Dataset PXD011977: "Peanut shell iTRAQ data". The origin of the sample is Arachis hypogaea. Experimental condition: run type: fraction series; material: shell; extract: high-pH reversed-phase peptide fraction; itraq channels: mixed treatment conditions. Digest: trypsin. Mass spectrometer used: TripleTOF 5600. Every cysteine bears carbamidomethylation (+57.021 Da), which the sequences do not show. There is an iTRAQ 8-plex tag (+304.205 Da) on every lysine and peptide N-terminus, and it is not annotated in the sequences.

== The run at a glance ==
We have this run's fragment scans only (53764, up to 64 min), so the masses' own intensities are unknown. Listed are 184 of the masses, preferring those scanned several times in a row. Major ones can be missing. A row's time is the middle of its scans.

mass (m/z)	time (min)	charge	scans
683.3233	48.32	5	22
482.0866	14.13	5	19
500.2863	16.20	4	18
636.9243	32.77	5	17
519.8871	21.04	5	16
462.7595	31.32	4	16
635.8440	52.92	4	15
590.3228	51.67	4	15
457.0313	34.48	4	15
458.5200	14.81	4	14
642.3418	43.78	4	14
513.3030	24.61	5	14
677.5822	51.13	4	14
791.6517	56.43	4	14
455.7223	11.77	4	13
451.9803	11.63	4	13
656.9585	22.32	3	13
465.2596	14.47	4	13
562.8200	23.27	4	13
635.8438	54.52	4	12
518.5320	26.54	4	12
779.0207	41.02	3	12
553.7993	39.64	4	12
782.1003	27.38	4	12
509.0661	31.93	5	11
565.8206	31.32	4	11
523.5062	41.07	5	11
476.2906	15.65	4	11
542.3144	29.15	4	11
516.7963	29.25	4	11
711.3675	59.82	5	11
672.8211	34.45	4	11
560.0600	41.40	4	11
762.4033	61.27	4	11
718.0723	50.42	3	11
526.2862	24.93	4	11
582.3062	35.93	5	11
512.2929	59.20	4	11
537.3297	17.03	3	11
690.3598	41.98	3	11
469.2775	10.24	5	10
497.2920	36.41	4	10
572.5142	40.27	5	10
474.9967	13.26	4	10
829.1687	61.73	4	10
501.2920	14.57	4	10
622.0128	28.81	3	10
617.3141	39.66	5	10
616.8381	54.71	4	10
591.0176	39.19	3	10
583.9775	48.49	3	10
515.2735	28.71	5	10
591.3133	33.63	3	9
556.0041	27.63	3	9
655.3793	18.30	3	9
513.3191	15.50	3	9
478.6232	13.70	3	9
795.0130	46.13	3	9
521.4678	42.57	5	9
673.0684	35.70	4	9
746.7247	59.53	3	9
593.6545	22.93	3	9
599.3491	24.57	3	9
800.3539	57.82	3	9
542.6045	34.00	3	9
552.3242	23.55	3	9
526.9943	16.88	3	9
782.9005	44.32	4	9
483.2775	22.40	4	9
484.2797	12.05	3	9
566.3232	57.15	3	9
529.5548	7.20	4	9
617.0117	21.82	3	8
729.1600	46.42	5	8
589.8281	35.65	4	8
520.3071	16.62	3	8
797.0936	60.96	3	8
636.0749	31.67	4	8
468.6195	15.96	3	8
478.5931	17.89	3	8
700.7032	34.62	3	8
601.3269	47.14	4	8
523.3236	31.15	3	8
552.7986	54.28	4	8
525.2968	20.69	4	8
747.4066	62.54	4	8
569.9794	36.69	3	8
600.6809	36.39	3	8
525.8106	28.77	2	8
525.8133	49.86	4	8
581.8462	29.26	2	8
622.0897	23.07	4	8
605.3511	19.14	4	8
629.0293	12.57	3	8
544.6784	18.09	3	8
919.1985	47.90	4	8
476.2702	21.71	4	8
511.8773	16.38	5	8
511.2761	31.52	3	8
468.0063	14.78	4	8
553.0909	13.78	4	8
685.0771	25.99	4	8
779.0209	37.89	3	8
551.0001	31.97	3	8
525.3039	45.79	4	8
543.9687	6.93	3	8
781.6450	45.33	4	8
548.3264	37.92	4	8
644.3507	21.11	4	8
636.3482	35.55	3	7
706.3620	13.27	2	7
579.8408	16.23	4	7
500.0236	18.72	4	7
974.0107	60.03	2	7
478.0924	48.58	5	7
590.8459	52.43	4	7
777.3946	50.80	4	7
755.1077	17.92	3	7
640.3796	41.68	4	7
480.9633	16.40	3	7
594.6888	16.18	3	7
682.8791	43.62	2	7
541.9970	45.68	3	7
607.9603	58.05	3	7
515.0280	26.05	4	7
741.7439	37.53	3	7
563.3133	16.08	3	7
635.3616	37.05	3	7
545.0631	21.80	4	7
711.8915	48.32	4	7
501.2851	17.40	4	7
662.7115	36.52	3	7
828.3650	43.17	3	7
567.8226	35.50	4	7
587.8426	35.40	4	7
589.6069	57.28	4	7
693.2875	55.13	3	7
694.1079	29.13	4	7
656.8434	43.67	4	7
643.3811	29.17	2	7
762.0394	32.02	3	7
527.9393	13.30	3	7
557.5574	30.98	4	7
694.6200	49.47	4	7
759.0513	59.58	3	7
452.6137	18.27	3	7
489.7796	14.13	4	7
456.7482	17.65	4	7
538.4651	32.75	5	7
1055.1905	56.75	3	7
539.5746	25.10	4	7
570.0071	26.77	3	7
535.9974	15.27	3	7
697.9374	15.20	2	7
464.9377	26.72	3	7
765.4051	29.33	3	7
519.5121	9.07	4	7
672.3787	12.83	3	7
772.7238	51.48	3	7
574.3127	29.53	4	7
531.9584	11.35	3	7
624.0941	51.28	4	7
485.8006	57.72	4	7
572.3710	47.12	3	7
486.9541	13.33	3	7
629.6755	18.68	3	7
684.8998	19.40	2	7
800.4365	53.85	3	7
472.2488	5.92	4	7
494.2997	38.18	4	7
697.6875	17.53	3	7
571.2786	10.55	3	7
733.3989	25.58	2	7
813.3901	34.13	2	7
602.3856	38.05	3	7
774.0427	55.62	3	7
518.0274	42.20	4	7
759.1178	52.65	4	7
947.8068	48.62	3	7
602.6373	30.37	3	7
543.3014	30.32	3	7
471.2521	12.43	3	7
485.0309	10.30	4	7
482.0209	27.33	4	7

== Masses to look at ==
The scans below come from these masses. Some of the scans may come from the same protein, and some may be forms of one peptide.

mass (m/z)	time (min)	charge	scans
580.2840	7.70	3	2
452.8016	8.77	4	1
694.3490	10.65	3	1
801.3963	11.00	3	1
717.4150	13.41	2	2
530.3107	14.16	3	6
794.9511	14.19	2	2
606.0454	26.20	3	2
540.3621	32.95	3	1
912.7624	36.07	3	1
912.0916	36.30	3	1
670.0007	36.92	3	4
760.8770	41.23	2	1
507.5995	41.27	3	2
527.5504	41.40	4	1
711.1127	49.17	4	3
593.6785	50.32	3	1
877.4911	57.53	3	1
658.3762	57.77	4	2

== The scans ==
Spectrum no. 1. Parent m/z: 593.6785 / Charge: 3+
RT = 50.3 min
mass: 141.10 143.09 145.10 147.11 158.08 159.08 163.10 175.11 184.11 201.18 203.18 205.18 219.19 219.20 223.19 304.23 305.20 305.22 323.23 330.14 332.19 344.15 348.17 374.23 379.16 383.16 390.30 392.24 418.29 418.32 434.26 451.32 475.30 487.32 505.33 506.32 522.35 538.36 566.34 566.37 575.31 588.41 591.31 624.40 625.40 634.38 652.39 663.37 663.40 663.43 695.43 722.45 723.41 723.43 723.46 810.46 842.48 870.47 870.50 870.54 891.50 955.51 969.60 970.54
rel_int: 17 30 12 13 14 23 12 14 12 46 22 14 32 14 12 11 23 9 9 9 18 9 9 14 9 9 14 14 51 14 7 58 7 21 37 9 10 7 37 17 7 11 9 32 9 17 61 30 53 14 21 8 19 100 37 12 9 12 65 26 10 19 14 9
Leading candidate: LSFAFVFPDK
Confidence: confident, 99%
Not ruled out: -
Fragment annotation:
390.30,a1
418.29,b1
451.32,y1
487.32,b2-H2O
505.33,b2
566.34,y2
624.40,a3
634.38,b3-H2O
652.39,b3
663.40,y3
695.43,a4
723.43,b4
810.46,y4
870.50,b5

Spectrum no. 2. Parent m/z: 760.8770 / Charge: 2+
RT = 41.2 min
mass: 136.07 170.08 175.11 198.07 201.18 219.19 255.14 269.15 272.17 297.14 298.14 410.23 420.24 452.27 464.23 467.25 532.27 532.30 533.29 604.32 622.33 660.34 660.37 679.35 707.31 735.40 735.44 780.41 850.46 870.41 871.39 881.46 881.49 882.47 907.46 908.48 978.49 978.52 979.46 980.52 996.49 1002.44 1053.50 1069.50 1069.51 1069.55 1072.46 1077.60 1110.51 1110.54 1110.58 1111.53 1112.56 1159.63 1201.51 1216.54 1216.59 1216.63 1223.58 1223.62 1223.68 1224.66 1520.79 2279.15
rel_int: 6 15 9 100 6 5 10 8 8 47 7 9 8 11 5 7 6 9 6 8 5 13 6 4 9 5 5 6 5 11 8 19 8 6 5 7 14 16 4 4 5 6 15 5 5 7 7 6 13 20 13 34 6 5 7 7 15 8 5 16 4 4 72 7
Leading candidate: FFFDLGSNNR
Confidence: tentative, 60%
Not ruled out: -
Fragment annotation:
452.27,b1
660.34,y6
1069.51,y9
1520.79,prec

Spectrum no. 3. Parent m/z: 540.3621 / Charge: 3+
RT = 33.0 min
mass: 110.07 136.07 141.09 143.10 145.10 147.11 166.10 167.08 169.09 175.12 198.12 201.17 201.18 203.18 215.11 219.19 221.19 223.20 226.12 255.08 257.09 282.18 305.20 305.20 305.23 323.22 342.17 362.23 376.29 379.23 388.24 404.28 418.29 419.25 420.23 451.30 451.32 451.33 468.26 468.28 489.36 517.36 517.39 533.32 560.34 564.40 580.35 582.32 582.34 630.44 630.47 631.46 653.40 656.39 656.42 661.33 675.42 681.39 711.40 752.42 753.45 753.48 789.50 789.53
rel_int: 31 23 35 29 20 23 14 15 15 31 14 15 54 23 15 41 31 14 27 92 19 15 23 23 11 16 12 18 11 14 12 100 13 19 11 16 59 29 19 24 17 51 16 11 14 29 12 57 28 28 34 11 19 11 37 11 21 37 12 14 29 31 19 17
Leading candidate: VLLISPQIK
Confidence: tentative, 50%
Not ruled out: VILISPQIK (tentative, 50%)
The I/L forms fit the peaks equally well.
Fragment annotation (first sequence):
404.28,b1
451.32,y1
517.36,b2
564.40,y2

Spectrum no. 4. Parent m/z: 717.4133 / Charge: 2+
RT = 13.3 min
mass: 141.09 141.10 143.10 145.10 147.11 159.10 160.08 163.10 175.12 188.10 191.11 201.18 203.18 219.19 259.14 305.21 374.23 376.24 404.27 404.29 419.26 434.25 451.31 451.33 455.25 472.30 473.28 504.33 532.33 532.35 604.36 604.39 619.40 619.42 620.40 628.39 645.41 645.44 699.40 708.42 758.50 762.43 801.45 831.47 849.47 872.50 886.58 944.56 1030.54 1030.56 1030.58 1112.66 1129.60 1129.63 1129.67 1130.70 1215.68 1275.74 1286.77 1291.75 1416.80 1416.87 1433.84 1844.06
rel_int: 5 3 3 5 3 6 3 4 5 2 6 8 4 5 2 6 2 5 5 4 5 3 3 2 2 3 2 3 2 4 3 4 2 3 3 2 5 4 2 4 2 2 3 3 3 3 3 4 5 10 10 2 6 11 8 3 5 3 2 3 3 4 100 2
Leading candidate: VSAAESIPVTR
Confidence: fairly confident, 90%
Not ruled out: -
Fragment annotation:
175.12,y1
259.14,y2-NH3
305.21,tag ion
472.30,y4
708.42,prec-H2O^2
762.43,b5
801.45,y7
831.47,b6-H2O
849.47,b6
872.50,y8
944.56,b7-H2O
1030.56,y10
1433.84,prec

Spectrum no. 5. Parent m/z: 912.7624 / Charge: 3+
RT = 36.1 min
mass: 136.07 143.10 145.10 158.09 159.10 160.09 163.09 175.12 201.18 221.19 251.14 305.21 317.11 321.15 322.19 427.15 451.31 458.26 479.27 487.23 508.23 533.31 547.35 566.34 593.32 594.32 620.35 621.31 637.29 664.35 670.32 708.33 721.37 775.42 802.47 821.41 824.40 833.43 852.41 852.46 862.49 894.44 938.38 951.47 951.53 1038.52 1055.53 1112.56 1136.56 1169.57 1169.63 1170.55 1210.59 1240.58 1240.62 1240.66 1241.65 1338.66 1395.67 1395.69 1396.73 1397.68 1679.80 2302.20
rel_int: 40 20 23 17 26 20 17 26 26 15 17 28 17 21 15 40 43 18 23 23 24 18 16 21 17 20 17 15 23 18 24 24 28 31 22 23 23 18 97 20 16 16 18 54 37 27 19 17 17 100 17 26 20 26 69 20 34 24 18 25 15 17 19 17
Leading candidate: SSNAGMVSGDGAGVAGGYALAEFEGR as its M+2 isotope
Confidence: confident, 99%
Not ruled out: -
Fragment annotation:
136.07,Y immonium
175.12,y1
305.21,tag ion
317.11,internal-SGDG
479.27,b2
593.32,b3
637.29,y5
664.35,b4
708.33,y6
721.37,b5
821.41,y7
852.41,b6
1038.52,b8
1055.53,y9
1112.56,y10
1169.57,y11
1240.58,y12
1395.67,b13
1679.80,b17

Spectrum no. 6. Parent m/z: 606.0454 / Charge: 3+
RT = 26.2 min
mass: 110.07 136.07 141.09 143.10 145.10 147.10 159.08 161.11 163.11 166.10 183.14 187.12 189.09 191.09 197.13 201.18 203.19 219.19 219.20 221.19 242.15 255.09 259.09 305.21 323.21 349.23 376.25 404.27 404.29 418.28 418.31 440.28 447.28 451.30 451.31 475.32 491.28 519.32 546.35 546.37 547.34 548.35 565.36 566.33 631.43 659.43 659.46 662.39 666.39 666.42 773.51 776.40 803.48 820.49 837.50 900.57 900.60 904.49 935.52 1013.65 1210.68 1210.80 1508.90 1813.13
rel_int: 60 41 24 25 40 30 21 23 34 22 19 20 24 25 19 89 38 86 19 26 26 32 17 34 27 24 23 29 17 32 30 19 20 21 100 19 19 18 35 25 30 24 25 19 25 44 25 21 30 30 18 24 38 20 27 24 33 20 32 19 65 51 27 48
Leading candidate: LQILQIHTNK
Confidence: confident, 99%
Not ruled out: -
Fragment annotation:
110.07,H immonium
418.28,b1
451.31,y1
546.35,b2
565.36,y2
631.43,a3
659.43,b3
666.42,y3
803.48,y4
900.57,b5
1013.65,b6

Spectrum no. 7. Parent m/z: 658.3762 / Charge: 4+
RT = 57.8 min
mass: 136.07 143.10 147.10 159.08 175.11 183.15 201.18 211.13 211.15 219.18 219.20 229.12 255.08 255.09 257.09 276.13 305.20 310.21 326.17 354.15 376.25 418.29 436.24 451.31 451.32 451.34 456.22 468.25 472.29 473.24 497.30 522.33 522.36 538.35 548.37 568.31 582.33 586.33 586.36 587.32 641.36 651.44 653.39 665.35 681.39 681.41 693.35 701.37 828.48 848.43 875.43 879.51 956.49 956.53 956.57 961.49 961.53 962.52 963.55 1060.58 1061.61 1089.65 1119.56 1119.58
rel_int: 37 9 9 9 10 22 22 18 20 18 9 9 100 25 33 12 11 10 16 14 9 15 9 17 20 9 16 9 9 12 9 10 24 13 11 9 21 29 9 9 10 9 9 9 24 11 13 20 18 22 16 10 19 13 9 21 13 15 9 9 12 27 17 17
Leading candidate: GYGVFQYLPLVPIDEIAK
Confidence: fairly confident, 90%
Not ruled out: -
Fragment annotation:
451.32,y1
497.30,a2
522.36,y2
582.33,b3
653.39,a4
681.39,b4
879.51,y5
1089.65,y7
1119.58,b7

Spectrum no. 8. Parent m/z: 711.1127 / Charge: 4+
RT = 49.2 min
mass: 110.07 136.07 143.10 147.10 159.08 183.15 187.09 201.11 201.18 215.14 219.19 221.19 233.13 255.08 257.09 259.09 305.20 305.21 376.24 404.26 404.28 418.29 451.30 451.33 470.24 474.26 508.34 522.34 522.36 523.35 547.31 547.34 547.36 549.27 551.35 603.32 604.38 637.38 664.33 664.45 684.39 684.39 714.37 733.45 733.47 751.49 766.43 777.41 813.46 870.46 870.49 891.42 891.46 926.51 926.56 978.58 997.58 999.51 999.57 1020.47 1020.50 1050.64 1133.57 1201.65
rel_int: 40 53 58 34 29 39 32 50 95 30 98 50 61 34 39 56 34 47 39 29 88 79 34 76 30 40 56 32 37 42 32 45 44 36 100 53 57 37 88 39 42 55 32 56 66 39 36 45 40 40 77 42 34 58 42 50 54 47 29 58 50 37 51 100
Leading candidate: VFLSLGGADGFYSLCSPEDAK
Confidence: fairly confident, 90%
Not ruled out: -
Fragment annotation:
305.21,tag ion
404.28,b1
451.33,y1
522.36,y2
523.35,a2
551.35,b2
603.32,y8-H2O^2
637.38,y3
733.45,b4-H2O
766.43,y4
978.58,b7

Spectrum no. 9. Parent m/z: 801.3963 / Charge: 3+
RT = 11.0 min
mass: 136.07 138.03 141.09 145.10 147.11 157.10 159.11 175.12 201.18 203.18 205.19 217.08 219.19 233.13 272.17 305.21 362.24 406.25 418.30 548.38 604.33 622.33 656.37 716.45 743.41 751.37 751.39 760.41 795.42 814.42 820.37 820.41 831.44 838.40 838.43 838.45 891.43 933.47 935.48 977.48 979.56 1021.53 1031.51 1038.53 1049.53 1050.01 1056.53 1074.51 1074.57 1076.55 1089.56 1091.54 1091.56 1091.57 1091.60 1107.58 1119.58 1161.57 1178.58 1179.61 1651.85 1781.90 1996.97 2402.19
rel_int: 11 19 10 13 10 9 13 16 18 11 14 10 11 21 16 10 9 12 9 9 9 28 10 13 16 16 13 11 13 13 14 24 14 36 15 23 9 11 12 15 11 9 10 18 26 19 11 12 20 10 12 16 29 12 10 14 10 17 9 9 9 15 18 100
Leading candidate: TTDESLSSVSPYASSTGRPR
Confidence: confident, 99%
Not ruled out: -
Fragment annotation:
136.07,Y immonium
175.12,y1
272.17,y2
305.21,tag ion
604.33,b3-H2O
622.33,b3
751.37,b4
760.41,y7
814.42,y8-NH3
820.41,b5-H2O
831.44,y8
838.40,b5
933.47,b6-H2O
977.48,y9-NH3
1038.53,b7
1091.56,y10
1161.57,y11-NH3
1178.58,y11
1651.85,y16
1996.97,y19

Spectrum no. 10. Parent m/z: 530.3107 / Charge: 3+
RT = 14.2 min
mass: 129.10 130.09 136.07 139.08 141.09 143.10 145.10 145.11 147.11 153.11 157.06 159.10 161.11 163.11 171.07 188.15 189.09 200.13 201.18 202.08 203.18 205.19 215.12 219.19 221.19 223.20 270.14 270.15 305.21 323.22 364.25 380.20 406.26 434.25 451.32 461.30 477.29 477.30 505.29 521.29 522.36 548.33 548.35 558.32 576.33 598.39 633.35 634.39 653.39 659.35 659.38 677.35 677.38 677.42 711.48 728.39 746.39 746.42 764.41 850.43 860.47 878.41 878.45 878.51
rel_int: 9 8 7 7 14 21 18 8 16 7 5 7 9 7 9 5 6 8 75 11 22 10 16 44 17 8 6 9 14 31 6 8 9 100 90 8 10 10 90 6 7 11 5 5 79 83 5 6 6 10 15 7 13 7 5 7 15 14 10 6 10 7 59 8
Leading candidate: EAATSNIFK
Confidence: confident, 99%
Not ruled out: -
Fragment annotation:
202.08,internal-SN
406.26,a1
434.25,b1
451.32,y1
477.30,a2
505.29,b2
548.33,a3
558.32,b3-H2O
576.33,b3
598.39,y2
659.35,b4-H2O
677.38,b4
711.48,y3
746.39,b5-H2O
764.41,b5
878.45,b6

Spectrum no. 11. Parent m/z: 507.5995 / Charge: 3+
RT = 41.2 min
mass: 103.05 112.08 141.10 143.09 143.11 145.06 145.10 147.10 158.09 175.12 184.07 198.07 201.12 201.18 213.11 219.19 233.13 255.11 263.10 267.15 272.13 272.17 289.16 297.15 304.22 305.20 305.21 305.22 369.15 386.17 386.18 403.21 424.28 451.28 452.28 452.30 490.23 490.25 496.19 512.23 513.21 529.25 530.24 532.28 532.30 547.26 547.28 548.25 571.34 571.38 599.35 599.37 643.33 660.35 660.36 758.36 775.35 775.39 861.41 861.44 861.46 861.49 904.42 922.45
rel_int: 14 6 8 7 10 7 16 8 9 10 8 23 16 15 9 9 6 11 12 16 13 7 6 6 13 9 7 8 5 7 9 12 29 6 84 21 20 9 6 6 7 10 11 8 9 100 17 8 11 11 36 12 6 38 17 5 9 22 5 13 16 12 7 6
Leading candidate: FFFDLGSNNR
Confidence: confident, 99%
Not ruled out: -
Fragment annotation:
158.09,y1-NH3
263.10,internal-FD
272.13,y2-NH3
289.16,y2
386.18,y3-NH3
403.21,y3
424.28,a1
452.28,b1
490.23,y4
529.25,y5-H2O
530.24,y5-NH3
547.26,y5
571.34,a2
599.35,b2
660.35,y6
758.36,y7-NH3
861.44,b4
904.42,y8-H2O
922.45,y8

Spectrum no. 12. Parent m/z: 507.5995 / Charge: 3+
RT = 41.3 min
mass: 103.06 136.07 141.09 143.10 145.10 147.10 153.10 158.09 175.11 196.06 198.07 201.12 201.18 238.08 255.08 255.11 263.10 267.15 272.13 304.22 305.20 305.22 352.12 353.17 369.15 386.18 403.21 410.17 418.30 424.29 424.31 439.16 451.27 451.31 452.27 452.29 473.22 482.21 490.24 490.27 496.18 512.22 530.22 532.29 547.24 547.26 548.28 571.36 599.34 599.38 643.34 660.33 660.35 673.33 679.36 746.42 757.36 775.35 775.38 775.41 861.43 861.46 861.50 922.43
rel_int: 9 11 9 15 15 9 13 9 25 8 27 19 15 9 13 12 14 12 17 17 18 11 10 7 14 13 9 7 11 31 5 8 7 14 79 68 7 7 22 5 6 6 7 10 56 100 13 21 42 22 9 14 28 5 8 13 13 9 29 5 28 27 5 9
Same precursor as scan 11 and at about the same time. Shared peaks include that scan's b2, b4, y3, y4, y5, y6 and y8.
Leading candidate: FFFDLGSNNR
Confidence: confident, 99%
Not ruled out: -
Fragment annotation:
158.09,y1-NH3
272.13,y2-NH3
386.18,y3-NH3
403.21,y3
410.17,internal-FFD
424.29,a1
473.22,y4-NH3
490.24,y4
547.26,y5
571.36,a2
599.34,b2
660.33,y6
746.42,b3
757.36,y7-H2O
775.38,y7
861.43,b4
922.43,y8

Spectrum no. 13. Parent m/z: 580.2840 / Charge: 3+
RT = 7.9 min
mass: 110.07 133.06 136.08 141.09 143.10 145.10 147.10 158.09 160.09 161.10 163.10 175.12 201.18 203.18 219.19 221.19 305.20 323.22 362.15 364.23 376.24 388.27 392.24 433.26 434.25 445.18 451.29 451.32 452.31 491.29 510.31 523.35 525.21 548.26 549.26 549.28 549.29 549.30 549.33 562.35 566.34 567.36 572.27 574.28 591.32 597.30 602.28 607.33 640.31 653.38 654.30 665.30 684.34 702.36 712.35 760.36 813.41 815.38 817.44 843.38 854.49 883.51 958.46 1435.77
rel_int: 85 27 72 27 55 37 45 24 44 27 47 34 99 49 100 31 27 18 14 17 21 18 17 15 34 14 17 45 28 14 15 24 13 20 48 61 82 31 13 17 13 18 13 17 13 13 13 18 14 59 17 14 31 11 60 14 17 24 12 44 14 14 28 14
Leading candidate: EDYMNQSDK as its M+1 isotope
Confidence: leaning, 70%
Not ruled out: EDYMN[Deamidated]QSDK (doubtful, 15%); EDYMNQ[Deamidated]SDK (doubtful, 5%)
Either deamidation, or the instrument picked a heavier isotope.
Fragment annotation (first sequence):
136.08,Y immonium
434.25,b1
549.28,b2
566.34,y2
574.28,prec-NH3^3
653.38,y3
684.34,a3
815.38,a4
843.38,b4

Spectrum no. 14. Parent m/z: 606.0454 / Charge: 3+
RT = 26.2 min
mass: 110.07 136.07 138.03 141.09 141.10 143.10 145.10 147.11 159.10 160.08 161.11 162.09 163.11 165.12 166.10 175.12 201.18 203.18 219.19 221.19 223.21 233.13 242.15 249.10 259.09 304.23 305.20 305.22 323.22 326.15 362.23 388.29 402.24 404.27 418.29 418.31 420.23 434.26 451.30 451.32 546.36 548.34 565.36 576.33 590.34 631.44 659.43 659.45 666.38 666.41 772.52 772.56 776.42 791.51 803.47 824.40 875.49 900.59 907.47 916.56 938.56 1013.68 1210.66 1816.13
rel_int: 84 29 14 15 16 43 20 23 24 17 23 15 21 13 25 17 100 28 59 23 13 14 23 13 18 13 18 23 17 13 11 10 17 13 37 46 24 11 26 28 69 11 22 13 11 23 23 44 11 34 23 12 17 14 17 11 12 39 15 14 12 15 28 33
The same precursor as scan 6 and at about the same time. Recurring here: that scan's b2, b5, y1, y2, y3 and y4.
Leading candidate: LQILQIHTNK
Confidence: confident, 99%
Not ruled out: -
Fragment annotation:
110.07,H immonium
305.22,tag ion
402.24,y4^2
451.32,y1
546.36,b2
548.34,y2-NH3
565.36,y2
631.44,a3
659.45,b3
666.41,y3
772.52,b4
803.47,y4
900.59,b5
916.56,y5
1013.68,b6
1816.13,prec

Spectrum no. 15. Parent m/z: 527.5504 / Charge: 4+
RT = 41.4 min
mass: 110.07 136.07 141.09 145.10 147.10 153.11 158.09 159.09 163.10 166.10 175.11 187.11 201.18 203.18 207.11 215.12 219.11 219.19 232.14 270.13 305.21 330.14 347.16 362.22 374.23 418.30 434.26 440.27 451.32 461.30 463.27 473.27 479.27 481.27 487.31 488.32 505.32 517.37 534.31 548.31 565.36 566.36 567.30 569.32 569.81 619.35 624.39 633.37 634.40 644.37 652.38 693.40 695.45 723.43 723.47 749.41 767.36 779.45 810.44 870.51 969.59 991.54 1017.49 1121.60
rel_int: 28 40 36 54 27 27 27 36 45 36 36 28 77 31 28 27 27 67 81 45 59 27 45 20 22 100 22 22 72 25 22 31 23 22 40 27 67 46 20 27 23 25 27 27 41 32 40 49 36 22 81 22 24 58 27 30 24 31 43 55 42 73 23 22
Relative to scan 1, the neutral mass is about 328.16 Da heavier. Recurring here: scan 1's b1, b2, b3, b4 and b5. Moved by the same mass: scan 1's y3 to 991.54 (y6 here).
Leading candidate: LSFAFVFPDKN[Deamidated]GR
Confidence: confident, 98%
Not ruled out: -
Fragment annotation:
232.14,y2
305.21,tag ion
330.14,y3-NH3
347.16,y3
418.30,b1
487.31,b2-H2O
505.32,b2
569.81,y7^2
619.35,y8^2
624.39,a3
652.38,b3
723.43,b4
779.45,y4
870.51,b5
969.59,b6
991.54,y6
1121.60,y7-NH3

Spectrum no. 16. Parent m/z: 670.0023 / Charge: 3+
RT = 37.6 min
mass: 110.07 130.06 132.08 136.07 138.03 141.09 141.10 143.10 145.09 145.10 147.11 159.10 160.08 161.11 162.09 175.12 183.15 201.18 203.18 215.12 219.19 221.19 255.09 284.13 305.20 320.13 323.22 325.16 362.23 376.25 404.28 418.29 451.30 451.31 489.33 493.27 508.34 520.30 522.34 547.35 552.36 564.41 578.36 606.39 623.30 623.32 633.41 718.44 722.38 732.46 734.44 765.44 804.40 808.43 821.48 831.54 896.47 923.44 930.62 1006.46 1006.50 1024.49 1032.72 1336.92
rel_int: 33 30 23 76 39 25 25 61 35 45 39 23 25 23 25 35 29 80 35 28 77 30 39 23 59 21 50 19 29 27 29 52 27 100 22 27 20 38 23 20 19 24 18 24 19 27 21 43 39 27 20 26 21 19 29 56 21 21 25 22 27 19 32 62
Leading candidate: GMISDDTYVVFETAR
Confidence: fairly confident, 90%
Not ruled out: -
Fragment annotation:
175.12,y1
493.27,b2
578.36,a3
623.32,y5
722.38,y6
808.43,b5
923.44,b6
1006.50,b7-H2O
1024.49,b7

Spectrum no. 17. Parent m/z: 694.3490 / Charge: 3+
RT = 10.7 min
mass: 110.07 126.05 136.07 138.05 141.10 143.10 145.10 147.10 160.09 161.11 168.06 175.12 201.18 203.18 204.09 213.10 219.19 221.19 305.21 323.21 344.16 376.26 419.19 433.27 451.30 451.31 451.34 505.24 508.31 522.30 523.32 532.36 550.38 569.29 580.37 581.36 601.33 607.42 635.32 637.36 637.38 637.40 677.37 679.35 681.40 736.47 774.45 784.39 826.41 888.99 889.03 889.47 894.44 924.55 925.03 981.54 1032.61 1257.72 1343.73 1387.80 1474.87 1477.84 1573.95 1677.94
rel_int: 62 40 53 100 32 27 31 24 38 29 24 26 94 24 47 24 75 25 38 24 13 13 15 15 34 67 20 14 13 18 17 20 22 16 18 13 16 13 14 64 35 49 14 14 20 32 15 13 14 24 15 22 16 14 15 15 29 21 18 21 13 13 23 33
Leading candidate: no reliable match

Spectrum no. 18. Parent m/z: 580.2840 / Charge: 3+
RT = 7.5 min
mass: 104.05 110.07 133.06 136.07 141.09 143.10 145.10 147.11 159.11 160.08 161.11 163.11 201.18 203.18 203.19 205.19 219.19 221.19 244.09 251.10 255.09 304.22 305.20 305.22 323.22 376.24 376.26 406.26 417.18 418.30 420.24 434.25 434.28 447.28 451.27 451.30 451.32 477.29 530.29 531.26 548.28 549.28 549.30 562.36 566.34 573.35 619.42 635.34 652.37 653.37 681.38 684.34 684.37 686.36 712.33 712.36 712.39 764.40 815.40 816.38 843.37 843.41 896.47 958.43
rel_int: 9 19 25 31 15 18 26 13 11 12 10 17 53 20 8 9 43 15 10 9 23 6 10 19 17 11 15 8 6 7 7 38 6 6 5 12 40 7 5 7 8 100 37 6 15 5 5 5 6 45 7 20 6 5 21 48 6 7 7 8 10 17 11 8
Leading candidate: EDYMN[Deamidated]QSDK
Confidence: tentative, 60%
Not ruled out: EDYMNQSDK as its M+1 isotope (doubtful, 30%); EDYMNQ[Deamidated]SDK (doubtful, 10%)
Fragment annotation (first sequence):
104.05,M immonium
136.07,Y immonium
305.22,tag ion
406.26,a1
434.25,b1
451.32,y1
531.26,b2-H2O
549.28,b2
566.34,y2
653.37,y3
684.34,a3
712.36,b3
764.40,y4-NH3
843.37,b4
896.47,y5
958.43,b5

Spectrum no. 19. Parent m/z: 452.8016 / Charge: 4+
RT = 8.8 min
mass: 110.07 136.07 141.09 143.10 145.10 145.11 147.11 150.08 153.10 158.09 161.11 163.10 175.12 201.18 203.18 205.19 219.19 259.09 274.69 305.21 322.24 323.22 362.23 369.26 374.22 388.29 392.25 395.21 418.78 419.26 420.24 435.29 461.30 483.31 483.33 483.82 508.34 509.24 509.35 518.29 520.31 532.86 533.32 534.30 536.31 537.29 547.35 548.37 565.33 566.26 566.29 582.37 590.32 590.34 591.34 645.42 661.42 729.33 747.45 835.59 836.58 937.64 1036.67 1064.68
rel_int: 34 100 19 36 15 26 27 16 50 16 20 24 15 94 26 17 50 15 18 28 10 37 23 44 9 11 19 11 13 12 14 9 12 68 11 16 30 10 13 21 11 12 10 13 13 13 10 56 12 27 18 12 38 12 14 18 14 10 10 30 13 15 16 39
Leading candidate: KVEVVPPK
Confidence: confident, 99%
Not ruled out: -
Fragment annotation:
274.69,y2^2
323.22,y3^2
369.26,b1^2
483.31,b3^2
548.37,y2
645.42,y3
836.58,b2
937.64,a3
1064.68,b4

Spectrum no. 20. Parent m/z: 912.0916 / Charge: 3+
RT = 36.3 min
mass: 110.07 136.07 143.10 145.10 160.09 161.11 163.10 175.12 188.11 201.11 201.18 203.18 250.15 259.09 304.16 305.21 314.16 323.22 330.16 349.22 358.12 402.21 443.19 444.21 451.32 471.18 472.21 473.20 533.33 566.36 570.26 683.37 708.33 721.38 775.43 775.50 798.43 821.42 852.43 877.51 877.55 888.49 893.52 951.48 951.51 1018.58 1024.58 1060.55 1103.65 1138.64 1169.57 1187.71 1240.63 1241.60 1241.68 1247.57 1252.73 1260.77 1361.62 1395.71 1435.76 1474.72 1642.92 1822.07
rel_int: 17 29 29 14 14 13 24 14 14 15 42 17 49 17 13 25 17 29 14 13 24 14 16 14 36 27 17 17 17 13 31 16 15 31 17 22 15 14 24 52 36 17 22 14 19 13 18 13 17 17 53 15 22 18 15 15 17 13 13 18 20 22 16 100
Leading candidate: SSNAGMVSGDGAGVAGGYALAEFEGR
Confidence: leaning, 75%
Not ruled out: -
Fragment annotation:
175.12,y1
305.21,tag ion
402.21,y7-H2O^2
708.33,y6
721.38,b5
821.42,y7
852.43,b6
951.48,b7
1169.57,y11

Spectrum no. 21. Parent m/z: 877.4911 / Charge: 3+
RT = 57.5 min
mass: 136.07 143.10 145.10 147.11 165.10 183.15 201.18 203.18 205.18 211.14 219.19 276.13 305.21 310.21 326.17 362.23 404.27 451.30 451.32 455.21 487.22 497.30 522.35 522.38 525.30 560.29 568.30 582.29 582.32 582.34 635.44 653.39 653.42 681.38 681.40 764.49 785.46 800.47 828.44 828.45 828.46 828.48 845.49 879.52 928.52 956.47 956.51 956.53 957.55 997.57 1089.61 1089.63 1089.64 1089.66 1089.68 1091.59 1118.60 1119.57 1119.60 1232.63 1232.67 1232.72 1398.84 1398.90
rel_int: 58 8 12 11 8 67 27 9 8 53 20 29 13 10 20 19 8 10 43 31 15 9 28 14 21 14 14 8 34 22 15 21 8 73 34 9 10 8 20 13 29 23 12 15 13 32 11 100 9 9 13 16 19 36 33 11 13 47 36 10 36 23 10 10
Same neutral mass as scan 7, in a different charge state and at about the same time. Shared peaks include scan 7's b3, b4, b7, y1, y2, y5 and y7.
Leading candidate: GYGVFQYLPLVPIDEIAK
Confidence: confident, 99%
Not ruled out: -
Fragment annotation:
310.21,internal-PLV
326.17,internal-PID
451.32,y1
455.21,internal-PIDE
497.30,a2
522.35,y2
525.30,b2
582.32,b3
635.44,y3
653.39,a4
681.38,b4
764.49,y4
828.45,b5
879.52,y5
928.52,a6
956.51,b6
1089.64,y7
1091.59,a7
1119.57,b7
1232.67,b8
1398.84,y10

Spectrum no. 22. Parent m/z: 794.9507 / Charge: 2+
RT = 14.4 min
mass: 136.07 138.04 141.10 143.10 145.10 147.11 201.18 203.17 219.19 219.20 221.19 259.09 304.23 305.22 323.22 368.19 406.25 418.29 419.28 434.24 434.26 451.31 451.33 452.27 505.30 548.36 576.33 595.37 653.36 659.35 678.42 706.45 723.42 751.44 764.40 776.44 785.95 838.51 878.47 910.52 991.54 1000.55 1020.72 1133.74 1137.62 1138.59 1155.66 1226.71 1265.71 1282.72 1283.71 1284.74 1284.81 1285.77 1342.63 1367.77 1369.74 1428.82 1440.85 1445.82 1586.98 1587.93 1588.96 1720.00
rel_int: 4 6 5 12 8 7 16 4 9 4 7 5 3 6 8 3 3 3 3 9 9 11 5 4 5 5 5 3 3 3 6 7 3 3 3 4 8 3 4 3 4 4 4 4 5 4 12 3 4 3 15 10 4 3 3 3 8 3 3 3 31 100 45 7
Same neutral mass as scan 10, at another charge and at about the same time. Shared peaks include scan 10's b1, b2, b3, b5 and b6.
Leading candidate: EAATSNIFK
Confidence: leaning, 80%
Not ruled out: ESNSRIM[Oxidation]K (doubtful, 5%)
More than one sequence is compatible with the scan.
Fragment annotation (first sequence):
406.25,a1
434.26,b1
505.30,b2
576.33,b3
764.40,b5
785.95,prec-H2O^2
878.47,b6
991.54,b7
1138.59,b8
1155.66,y8

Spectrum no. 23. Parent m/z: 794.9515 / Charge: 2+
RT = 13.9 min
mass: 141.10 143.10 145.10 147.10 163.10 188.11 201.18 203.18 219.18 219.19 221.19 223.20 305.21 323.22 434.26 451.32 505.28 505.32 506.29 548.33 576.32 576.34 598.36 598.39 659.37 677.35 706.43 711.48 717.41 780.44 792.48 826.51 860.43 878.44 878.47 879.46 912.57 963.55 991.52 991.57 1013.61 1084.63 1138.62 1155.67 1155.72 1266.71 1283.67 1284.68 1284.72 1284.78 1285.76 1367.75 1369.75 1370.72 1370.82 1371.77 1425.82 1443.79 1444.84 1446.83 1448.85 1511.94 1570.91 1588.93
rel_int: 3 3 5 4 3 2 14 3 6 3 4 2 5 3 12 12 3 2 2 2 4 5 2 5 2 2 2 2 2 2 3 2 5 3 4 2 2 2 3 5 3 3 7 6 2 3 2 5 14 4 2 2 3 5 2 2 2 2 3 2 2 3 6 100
Same neutral mass as scan 10, in a different charge state and at about the same time. Shared peaks include that scan's b1, b2, b3, b6, y1, y2 and y3.
Leading candidate: EAATSNIFK
Confidence: confident, 99%
Not ruled out: -
Fragment annotation:
305.21,tag ion
434.26,b1
451.32,y1
505.28,b2
548.33,a3
576.34,b3
598.39,y2
659.37,b4-H2O
711.48,y3
860.43,b6-H2O
878.44,b6
963.55,a7
991.52,b7
1013.61,y6
1084.63,y7
1138.62,b8
1155.67,y8

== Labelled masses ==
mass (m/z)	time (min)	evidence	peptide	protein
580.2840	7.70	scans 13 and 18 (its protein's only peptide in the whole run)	EDYMNQSDK as its M+1 isotope (uncertain)	Inosine-5'-monophosphate dehydrogenase (A0A445EAD2) (rests on one peptide)
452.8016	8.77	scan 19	KVEVVPPK	HMA domain-containing protein (A0A445C4K4)
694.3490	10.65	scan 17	unlabelled	-
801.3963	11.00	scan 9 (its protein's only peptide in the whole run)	TTDESLSSVSPYASSTGRPR	H15 domain-containing protein (A0A444ZW37) (rests on one peptide)
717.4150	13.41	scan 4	VSAAESIPVTR	Vesicle-fusing ATPase (A0A444ZWR3)
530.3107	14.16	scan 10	EAATSNIFK	Vesicle-fusing ATPase (A0A444ZWR3)
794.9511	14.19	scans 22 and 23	EAATSNIFK	Vesicle-fusing ATPase (A0A444ZWR3)
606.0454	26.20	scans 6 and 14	LQILQIHTNK	Vesicle-fusing ATPase (A0A444ZWR3)
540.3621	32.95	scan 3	VLLISPQIK (I or L uncertain)	HMA domain-containing protein (A0A445C4K4)
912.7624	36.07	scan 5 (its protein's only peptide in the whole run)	SSNAGMVSGDGAGVAGGYALAEFEGR as its M+2 isotope	SUN domain-containing protein (A0A445EJN7) (rests on one peptide)
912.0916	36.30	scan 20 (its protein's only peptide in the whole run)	SSNAGMVSGDGAGVAGGYALAEFEGR (uncertain)	SUN domain-containing protein (A0A445EJN7), if the peptide is right (rests on one peptide)
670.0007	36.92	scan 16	GMISDDTYVVFETAR	Vesicle-fusing ATPase (A0A444ZWR3)
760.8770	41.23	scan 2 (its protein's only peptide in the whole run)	FFFDLGSNNR (uncertain)	Transcription factor Pur-alpha 1 (A0A444ZHK3), if the peptide is right (rests on one peptide)
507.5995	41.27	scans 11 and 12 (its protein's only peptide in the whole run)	FFFDLGSNNR	Transcription factor Pur-alpha 1 (A0A444ZHK3) (rests on one peptide)
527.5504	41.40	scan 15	LSFAFVFPDKN[Deamidated]GR	18 kDa Sin3-associated polypeptide (A0A445E6G7)
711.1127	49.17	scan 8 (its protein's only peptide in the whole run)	VFLSLGGADGFYSLCSPEDAK	chitinase (A0A445BDJ4) (rests on one peptide)
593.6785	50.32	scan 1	LSFAFVFPDK	18 kDa Sin3-associated polypeptide (A0A445E6G7)
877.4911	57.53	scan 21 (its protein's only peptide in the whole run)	GYGVFQYLPLVPIDEIAK	REF/SRPP-like protein (A0A445DLF0) (rests on one peptide)
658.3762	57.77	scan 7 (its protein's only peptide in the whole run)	GYGVFQYLPLVPIDEIAK	REF/SRPP-like protein (A0A445DLF0) (rests on one peptide)

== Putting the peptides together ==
- Scans 1 and 15: 2 peptides of 18 kDa Sin3-associated polypeptide (Ahy_A02g005260, A0A445E6G7). These scans cover residues 102-114 of its 153 residues.
- Scans 3 and 19: 2 peptides of HMA domain-containing protein (Ahy_A07g031596, A0A445C4K4). These scans cover residues 76-84 and 182-189 of its 293 residues.
- Scans 4, 6, 10, 14, 16 and 23: 4 peptides of Vesicle-fusing ATPase (Ahy_B03g063224, A0A444ZWR3). These scans cover residues 90-100, 182-196, 207-215 and 410-419 of its 748 residues. Scan 22 may belong here too.